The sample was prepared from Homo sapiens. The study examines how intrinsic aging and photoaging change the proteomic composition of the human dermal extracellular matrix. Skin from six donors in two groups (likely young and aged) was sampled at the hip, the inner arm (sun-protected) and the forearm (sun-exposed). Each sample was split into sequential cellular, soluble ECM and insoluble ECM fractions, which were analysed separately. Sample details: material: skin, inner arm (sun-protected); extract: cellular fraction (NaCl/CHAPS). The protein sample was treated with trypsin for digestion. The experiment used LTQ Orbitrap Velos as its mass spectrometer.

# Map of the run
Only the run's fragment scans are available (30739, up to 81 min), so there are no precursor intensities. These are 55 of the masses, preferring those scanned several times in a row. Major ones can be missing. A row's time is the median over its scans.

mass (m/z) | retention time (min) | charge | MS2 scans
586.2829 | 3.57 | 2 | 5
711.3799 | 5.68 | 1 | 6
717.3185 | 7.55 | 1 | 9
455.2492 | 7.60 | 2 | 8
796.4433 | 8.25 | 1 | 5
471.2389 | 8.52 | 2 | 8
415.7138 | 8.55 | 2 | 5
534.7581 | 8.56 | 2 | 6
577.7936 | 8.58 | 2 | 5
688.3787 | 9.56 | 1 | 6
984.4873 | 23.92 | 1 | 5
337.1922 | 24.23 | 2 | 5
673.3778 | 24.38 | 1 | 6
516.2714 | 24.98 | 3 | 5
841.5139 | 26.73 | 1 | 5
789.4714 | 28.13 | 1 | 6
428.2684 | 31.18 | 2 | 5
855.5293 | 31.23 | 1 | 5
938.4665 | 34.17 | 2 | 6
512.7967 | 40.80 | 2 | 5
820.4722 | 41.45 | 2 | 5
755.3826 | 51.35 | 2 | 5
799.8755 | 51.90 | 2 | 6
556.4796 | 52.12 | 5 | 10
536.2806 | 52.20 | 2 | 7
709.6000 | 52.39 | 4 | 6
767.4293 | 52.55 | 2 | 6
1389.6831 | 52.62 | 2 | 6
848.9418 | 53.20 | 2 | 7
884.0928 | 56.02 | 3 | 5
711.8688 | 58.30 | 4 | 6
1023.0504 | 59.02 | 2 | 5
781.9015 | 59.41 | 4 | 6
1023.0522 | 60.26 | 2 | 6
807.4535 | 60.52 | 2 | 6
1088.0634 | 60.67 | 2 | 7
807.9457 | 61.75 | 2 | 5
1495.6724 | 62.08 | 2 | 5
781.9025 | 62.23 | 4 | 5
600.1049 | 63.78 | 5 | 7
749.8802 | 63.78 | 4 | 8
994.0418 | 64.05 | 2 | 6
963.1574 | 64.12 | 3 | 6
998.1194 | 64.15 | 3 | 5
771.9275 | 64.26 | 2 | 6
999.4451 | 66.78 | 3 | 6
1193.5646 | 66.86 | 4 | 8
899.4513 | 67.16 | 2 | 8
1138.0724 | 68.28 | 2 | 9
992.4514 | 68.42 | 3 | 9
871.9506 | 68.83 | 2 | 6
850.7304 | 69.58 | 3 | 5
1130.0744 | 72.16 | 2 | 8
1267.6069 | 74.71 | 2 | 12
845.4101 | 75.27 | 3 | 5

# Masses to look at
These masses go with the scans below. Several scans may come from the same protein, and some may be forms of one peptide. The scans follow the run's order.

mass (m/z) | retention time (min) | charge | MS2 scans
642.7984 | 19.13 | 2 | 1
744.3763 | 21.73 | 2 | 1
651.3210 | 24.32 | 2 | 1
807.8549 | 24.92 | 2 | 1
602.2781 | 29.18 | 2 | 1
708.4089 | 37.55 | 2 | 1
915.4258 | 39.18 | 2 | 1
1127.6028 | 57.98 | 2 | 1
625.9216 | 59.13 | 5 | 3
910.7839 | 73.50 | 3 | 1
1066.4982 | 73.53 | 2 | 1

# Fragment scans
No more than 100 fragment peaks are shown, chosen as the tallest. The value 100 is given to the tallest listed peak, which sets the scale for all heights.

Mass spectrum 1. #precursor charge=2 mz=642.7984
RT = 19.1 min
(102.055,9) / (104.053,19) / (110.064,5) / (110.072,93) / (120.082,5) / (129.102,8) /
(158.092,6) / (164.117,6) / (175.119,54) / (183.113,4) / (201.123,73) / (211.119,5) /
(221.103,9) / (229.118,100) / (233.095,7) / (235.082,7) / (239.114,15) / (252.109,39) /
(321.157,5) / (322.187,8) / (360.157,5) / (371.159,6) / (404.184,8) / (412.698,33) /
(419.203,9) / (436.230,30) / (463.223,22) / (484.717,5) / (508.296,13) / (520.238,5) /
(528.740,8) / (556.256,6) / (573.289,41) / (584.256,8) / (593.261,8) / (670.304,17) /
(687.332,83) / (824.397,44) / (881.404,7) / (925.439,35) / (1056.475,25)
Candidates, best first:
  VEMTHNHNFR (confidence 99%)
Fragment annotation:
mz,ion
102.06,E immonium
104.05,M immonium
110.07,H immonium
120.08,F immonium
158.09,y1-NH3
175.12,y1
201.12,a2
211.12,TH-CO internal
221.10,TH-H2O internal
229.12,b2
233.10,MT internal
239.11,TH internal
252.11,HN internal
322.19,y2
360.16,b3
404.18,y6-NH3^2+
412.70,y6^2+
419.20,y3-NH3
436.23,y3
463.22,y7^2+
528.74,y8^2+
573.29,y4
584.26,y9-H2O^2+
593.26,y9^2+
670.30,y5-NH3
687.33,y5
824.40,y6
925.44,y7
1056.48,y8

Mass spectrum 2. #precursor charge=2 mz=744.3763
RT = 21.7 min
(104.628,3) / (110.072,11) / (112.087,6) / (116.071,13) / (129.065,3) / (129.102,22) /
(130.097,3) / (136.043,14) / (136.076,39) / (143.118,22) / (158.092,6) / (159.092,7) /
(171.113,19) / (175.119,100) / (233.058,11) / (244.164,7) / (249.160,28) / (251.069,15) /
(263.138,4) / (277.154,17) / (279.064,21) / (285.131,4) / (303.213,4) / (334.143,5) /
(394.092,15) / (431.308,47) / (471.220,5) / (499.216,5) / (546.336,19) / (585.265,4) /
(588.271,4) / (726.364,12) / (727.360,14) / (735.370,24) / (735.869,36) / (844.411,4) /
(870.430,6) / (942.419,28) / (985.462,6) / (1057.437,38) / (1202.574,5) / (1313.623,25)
Candidates, best first:
  YLAEVATGDDKKR and a sodium ion in place of a proton (+21.982 Da), position not fixed by the fragments (confidence 90%)
Fragment annotation:
mz,ion
112.09,R-NH3 immonium
136.08,Y immonium
143.12,VA-CO internal
158.09,y1-NH3
171.11,VA internal
175.12,y1
249.16,a2
277.15,b2
303.21,y2
431.31,y3
471.22,a4
499.22,b4
546.34,y4
735.37,prec-H2O^2+
735.87,prec-NH3^2+
942.42,b9
1057.44,b10
1313.62,b12

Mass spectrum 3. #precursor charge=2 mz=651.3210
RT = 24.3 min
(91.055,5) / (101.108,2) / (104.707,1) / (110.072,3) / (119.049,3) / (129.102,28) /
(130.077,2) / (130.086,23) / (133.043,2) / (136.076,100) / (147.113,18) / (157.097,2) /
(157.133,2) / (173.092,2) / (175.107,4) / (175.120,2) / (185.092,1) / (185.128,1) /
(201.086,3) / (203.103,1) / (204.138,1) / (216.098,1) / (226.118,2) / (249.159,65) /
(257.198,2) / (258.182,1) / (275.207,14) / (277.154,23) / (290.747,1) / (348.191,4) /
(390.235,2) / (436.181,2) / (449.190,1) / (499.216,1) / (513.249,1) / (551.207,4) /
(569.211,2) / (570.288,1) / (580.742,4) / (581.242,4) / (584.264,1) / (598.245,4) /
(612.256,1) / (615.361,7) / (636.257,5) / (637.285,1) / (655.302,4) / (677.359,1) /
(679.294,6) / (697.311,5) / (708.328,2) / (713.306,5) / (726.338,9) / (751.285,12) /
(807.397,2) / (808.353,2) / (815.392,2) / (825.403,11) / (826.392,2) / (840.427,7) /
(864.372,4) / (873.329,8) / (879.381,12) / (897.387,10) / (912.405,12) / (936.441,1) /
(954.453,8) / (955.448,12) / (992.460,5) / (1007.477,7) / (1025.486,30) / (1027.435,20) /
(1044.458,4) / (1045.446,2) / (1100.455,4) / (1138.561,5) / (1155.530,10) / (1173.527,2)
Candidates, best first:
  YLAEVAAGDDKK, carrying a sodium ion in place of a proton (+21.982 Da) at an undetermined site (confidence 90%)
Fragment annotation:
mz,ion
101.11,K immonium
129.10,y1-H2O
130.09,y1-NH3
136.08,Y immonium
147.11,y1
157.13,LA-CO internal
173.09,AE-CO internal
185.13,LA internal
201.09,AE internal
249.16,a2
257.20,y2-H2O
258.18,y2-NH3
275.21,y2
277.15,b2
348.19,b3
390.24,y3
513.25,y10^2+
584.26,y5
637.29,y6-H2O
655.30,y6
708.33,y7-H2O
726.34,y7
807.40,y8-H2O
825.40,y8
912.41,b9
936.44,y9-H2O
954.45,y9
1007.48,y10-H2O
1025.49,y10
1027.44,b10
1138.56,y11
1155.53,b11

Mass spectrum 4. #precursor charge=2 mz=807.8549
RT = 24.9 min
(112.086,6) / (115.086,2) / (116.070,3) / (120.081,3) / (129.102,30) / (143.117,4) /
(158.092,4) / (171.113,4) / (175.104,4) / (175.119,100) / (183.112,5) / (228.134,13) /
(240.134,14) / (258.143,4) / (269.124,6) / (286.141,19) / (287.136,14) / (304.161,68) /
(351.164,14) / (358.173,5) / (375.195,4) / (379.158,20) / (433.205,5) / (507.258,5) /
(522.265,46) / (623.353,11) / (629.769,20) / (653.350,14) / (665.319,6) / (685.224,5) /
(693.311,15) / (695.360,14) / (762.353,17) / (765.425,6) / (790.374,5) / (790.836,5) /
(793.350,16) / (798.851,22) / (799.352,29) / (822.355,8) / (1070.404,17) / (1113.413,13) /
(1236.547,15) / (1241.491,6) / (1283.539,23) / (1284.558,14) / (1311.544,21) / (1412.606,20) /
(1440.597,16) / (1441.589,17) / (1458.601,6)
Candidates, best first:
  GAVEKGEELSC[+57.0215]EER, carrying a sodium ion in place of a proton (+21.982 Da) at an undetermined site (confidence 90%)
Fragment annotation:
mz,ion
112.09,R-NH3 immonium
143.12,AV-CO internal
158.09,y1-NH3
171.11,AV internal
175.12,y1
228.13,b3
287.14,y2-NH3
304.16,y2
351.16,a4
379.16,b4
433.21,y3
507.26,b5
665.32,a7
693.31,b7
793.35,y6
798.85,prec-H2O^2+
799.35,prec-NH3^2+
822.36,b8
1236.55,y10
1311.54,b12
1440.60,b13
1441.59,b13 isotope

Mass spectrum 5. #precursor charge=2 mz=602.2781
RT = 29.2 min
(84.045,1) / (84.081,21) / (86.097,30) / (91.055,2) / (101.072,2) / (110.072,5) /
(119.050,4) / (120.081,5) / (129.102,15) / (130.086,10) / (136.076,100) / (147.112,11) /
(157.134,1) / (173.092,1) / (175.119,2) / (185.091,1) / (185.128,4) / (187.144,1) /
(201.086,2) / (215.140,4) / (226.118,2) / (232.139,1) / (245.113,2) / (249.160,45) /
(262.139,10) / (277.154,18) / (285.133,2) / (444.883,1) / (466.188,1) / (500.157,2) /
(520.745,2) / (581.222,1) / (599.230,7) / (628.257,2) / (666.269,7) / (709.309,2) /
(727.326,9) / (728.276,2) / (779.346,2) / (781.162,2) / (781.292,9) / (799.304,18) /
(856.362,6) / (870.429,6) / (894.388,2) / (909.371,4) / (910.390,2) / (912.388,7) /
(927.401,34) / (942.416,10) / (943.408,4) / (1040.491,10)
Relative to scan 2, this peptide measures about 284.20 Da lighter. The peaks in common include that scan's b2 and b9. Shifted by that mass: scan 2's y3 to 147.11 (y1 here), y4 to 262.14 (y2 here).
Candidates, best first:
  YLAEVATGDDK with a sodium ion in place of a proton (+21.982 Da); the site is not settled (confidence 90%)
Fragment annotation:
mz,ion
84.05,E-H2O immonium
84.08,K-NH3 immonium
86.10,L/I immonium
129.10,y1-H2O
130.09,y1-NH3
136.08,Y immonium
147.11,y1
157.13,LA-CO internal
173.09,AT internal
185.13,LA internal
201.09,AE internal
245.11,y2-NH3
249.16,a2
262.14,y2
277.15,b2
520.75,y10^2+
628.26,y6
709.31,y7-H2O
727.33,y7
856.36,y8
927.40,y9
942.42,b9
1040.49,y10

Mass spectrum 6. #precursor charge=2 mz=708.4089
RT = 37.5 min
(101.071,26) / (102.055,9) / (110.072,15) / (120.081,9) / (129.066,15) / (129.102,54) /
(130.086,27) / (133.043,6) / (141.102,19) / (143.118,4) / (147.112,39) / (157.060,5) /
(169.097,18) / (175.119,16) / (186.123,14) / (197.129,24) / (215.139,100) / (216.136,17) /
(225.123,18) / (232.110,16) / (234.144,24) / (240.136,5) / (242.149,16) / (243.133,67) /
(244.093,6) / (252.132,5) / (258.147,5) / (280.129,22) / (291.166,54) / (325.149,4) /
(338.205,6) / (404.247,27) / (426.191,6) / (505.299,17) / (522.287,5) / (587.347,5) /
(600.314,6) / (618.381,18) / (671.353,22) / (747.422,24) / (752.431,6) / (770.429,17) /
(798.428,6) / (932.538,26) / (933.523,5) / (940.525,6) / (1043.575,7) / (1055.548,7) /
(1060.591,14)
Candidates, best first:
  ELIQK[+57.0215]ELTIGSK (confidence 75%)
Fragment annotation:
mz,ion
101.07,Q immonium
102.06,a1
129.10,y1-H2O
130.09,y1-NH3
147.11,y1
215.14,a2
216.14,y2-H2O
225.12,b2-H2O
234.14,y2
242.15,IQ internal
243.13,b2
291.17,y3
338.21,b3-H2O
404.25,y4
505.30,y5
522.29,y9-NH3^2+
587.35,y10^2+
618.38,y6
747.42,y7
798.43,b6
932.54,y8
1043.58,y9-NH3
1060.59,y9

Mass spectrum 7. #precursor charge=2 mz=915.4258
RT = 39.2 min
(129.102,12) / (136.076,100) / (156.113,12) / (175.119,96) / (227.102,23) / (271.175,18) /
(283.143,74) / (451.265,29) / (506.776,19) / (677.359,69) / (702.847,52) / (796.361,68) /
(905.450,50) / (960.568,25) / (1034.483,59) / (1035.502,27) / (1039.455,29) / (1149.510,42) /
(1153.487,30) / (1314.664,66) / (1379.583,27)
Candidates, best first:
  YFDRVDENNPEYLR (confidence 99%)
Fragment annotation:
mz,ion
136.08,Y immonium
175.12,y1
227.10,PE internal
271.18,y2-NH3
283.14,a2
451.27,y3
677.36,y5
702.85,y11^2+
796.36,b6
905.45,y7
1034.48,y8
1039.46,b8
1149.51,y9
1153.49,b9
1379.58,b11

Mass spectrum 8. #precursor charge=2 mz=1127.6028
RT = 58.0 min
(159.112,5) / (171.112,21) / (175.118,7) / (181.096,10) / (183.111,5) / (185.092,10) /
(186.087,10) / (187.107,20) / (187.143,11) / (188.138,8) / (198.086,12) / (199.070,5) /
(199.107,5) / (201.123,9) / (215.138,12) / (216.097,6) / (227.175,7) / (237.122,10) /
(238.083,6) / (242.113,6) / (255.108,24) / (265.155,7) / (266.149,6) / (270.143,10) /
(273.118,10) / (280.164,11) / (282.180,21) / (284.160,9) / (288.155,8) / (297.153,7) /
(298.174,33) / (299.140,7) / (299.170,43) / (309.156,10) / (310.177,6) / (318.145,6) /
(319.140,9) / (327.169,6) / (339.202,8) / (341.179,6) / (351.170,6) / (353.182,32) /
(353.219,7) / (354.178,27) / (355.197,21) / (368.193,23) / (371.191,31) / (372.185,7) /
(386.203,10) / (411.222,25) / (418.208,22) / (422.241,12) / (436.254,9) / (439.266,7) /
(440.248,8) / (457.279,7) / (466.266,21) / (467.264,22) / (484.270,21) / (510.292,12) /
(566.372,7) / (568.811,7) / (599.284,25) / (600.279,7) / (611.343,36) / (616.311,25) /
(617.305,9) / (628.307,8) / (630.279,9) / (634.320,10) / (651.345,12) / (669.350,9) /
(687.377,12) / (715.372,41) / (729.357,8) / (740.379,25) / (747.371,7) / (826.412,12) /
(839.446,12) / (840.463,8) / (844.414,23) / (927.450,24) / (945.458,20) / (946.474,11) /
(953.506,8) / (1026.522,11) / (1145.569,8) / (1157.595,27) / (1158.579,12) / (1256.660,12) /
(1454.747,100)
Candidates, best first:
  LGQSVTTIPTVGFNVETVTYK (confidence 99%)
Fragment annotation:
mz,ion
171.11,b2
255.11,GQS-H2O internal
270.14,SVT-H2O internal
273.12,GQS internal
280.16,PTV-H2O internal
288.16,SVT internal
298.17,PTV internal
299.17,b3
310.18,y2
319.14,GFN internal
355.20,PTVG internal
368.19,b4-H2O
372.19,GQSV internal
386.20,b4
411.22,y3
418.21,VGFN internal
467.26,b5-H2O
510.29,y4
611.34,y5
616.31,PTVGFN internal
669.35,b7-H2O
687.38,b7
740.38,y6
839.45,y7
953.51,y8
1157.60,y10
1256.66,y11
1454.75,y13

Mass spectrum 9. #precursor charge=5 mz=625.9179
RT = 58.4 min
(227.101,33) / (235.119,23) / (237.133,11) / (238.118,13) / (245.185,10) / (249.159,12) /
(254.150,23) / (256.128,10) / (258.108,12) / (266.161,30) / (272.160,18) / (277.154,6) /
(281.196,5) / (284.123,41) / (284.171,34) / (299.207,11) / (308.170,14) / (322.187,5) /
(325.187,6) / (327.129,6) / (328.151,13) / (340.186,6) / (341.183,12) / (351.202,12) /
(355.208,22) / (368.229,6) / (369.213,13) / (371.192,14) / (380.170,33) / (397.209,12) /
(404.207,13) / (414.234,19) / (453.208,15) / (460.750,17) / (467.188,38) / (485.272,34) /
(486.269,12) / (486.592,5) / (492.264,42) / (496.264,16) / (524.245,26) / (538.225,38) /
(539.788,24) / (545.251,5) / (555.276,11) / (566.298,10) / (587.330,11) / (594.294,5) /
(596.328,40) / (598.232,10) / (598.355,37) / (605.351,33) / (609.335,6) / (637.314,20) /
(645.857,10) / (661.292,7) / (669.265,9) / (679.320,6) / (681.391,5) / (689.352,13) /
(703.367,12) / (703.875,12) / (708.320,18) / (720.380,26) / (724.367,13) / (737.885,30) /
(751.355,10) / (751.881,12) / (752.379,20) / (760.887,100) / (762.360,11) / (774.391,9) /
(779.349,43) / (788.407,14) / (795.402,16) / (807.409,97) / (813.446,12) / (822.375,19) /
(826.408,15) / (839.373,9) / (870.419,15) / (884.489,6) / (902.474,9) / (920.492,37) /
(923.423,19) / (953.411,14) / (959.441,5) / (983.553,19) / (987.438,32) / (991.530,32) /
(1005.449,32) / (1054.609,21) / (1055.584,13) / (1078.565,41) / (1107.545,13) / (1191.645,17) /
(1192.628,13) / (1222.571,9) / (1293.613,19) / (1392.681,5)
Candidates, best first: no confident match

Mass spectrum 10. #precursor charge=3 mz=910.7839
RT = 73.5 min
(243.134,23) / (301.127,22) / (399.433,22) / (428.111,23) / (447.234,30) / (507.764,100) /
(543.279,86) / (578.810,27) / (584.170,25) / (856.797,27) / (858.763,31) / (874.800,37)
Candidates, best first:
  LELVHHGPMAVAFEVYDDFLHYK (confidence 60%)
Fragment annotation:
mz,ion
243.13,b2
301.13,HY internal
447.23,y3
507.76,b9^2+
543.28,b10^2+

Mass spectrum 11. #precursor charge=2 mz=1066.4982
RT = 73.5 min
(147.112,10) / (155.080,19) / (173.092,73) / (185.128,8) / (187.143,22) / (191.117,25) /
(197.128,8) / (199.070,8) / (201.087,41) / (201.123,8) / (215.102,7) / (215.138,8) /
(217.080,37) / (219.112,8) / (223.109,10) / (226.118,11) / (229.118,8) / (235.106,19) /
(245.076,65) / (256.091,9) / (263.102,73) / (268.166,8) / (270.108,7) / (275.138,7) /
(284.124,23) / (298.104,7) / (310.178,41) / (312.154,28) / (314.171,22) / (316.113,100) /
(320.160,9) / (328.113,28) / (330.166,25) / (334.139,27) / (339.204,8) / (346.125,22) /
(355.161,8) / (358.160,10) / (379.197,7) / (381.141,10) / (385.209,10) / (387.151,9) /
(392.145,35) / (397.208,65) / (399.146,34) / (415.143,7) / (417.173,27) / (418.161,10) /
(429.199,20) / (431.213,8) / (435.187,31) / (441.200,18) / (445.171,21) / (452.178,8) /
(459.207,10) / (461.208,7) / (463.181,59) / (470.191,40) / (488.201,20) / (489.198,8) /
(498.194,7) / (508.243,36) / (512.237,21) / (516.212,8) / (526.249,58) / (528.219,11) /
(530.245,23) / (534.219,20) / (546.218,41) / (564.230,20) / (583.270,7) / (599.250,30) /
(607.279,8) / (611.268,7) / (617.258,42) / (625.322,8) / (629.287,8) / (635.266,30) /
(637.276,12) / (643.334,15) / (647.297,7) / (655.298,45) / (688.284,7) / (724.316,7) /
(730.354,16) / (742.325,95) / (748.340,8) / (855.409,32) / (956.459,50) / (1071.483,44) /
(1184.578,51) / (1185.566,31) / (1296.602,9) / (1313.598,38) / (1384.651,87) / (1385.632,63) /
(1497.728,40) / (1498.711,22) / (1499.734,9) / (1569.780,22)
Candidates, best first:
  TAFDEAIAELDTLSEESYK (confidence 99%)
Fragment annotation:
mz,ion
147.11,y1
155.08,b2-H2O
173.09,b2
185.13,AI internal
187.14,TL-CO internal
191.12,AF-CO internal
197.13,TL-H2O internal
199.07,DT-H2O internal
201.09,EA internal
201.12,LS internal
215.14,TL internal
217.08,DT internal
219.11,AF internal
229.12,LD internal
235.11,FD-CO internal
245.08,DE internal
263.10,FD internal
298.10,DEA-H2O internal
310.18,y2
312.15,LDT-H2O internal
314.17,EAI internal
316.11,DEA internal
320.16,b3
328.11,SEE-H2O internal
330.17,LDT internal
334.14,AFD internal
346.13,SEE internal
358.16,ELD internal
379.20,y3-H2O
385.21,EAIA internal
392.15,FDE internal
397.21,y3
417.17,b4-H2O
429.20,DEAI internal
431.21,TLSE internal
435.19,b4
459.21,ELDT internal
463.18,AFDE internal
508.24,y4-H2O
526.25,y4
546.22,b5-H2O
564.23,b5
617.26,b6-H2O
635.27,b6
637.28,y5-H2O
655.30,y5
724.32,y6-H2O
742.33,y6
748.34,b7
855.41,y7
956.46,y8
1071.48,y9
1184.58,y10
1313.60,y11
1384.65,y12
1497.73,y13

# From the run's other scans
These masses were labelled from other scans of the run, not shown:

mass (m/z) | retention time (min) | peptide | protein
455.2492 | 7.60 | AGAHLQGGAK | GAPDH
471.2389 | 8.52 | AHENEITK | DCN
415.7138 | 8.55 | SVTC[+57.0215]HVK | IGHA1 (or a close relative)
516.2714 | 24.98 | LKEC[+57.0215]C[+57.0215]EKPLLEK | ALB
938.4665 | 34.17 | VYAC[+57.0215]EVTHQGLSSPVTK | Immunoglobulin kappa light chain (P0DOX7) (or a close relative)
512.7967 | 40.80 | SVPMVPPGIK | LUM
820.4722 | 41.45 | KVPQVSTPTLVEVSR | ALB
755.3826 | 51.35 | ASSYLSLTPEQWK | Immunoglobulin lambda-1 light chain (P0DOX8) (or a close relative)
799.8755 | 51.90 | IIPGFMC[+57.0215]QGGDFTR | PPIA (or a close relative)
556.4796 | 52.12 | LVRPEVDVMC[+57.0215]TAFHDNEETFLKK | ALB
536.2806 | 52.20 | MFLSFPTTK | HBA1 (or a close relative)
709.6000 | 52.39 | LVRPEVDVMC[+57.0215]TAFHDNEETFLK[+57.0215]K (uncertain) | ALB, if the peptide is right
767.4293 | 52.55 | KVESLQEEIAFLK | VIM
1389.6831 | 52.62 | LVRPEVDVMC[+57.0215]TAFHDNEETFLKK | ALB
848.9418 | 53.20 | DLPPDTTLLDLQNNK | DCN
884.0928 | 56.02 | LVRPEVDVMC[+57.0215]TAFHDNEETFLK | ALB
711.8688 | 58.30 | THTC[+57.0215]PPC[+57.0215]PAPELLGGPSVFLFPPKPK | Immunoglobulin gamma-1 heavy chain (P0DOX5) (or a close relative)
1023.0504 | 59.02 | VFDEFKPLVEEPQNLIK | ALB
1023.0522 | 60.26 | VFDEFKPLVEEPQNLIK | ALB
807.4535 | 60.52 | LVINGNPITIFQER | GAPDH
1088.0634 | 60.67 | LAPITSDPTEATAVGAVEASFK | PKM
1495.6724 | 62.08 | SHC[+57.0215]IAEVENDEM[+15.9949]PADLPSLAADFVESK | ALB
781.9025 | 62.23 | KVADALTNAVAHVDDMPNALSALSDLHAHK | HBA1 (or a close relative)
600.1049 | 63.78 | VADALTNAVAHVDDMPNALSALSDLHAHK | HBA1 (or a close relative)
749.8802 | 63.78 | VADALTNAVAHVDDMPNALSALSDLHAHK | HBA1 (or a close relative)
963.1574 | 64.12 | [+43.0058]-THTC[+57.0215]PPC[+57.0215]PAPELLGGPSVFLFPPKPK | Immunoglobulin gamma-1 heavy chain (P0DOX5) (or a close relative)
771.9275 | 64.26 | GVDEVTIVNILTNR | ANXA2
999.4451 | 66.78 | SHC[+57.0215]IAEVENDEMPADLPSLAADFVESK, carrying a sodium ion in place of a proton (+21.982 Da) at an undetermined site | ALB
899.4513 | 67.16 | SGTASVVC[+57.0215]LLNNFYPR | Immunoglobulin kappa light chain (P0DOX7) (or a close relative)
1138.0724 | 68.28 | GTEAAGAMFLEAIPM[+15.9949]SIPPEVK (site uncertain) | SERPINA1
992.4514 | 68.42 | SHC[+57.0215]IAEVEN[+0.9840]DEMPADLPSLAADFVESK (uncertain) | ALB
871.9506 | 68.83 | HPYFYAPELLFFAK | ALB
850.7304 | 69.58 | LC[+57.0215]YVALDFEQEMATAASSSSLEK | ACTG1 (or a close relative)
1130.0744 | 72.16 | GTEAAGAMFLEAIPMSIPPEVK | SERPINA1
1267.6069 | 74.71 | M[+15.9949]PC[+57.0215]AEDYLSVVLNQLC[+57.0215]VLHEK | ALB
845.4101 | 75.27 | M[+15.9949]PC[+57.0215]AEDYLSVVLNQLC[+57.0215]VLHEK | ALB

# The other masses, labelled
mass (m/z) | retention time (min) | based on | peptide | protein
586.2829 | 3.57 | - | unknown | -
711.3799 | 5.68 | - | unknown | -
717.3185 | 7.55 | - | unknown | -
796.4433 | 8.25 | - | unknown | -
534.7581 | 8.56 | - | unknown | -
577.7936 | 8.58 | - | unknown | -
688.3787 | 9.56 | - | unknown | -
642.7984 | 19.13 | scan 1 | VEMTHNHNFR | SERPIND1
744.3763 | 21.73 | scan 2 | YLAEVATGDDKKR with a sodium ion in place of a proton (+21.982 Da); the site is not settled | SFN
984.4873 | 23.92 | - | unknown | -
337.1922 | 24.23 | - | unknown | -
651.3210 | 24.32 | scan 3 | YLAEVAAGDDKK plus a sodium ion in place of a proton (+21.982 Da), site not determined | YWHAZ
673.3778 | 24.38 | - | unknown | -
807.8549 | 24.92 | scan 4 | GAVEKGEELSC[+57.0215]EER with a sodium ion in place of a proton (+21.982 Da); the site is not settled | SFN
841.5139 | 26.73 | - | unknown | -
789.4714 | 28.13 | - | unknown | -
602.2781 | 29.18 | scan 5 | YLAEVATGDDK and a sodium ion in place of a proton (+21.982 Da), position not fixed by the fragments | SFN
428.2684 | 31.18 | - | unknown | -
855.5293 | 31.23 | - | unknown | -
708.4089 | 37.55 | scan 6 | ELIQK[+57.0215]ELTIGSK (uncertain) | S100A6, if the peptide is right
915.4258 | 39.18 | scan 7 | YFDRVDENNPEYLR | ADD1
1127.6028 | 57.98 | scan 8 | LGQSVTTIPTVGFNVETVTYK | ARF6
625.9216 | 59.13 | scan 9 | unknown | -
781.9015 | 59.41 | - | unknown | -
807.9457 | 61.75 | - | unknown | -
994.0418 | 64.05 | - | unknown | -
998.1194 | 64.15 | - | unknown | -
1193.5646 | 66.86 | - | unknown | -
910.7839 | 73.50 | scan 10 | LELVHHGPMAVAFEVYDDFLHYK (uncertain) | CTSC, if the peptide is right
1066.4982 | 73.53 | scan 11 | TAFDEAIAELDTLSEESYK | YWHAZ

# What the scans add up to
- Scans 2, 4 and 5: 3 peptides of 14-3-3 protein sigma (SFN, P31947). These scans cover residues 28-41 and 130-142 of its 248 residues.
- Scans 3 and 11: 2 peptides of 14-3-3 protein zeta/delta (YWHAZ, P63104). These scans cover residues 128-139 and 194-212 of its 245 residues.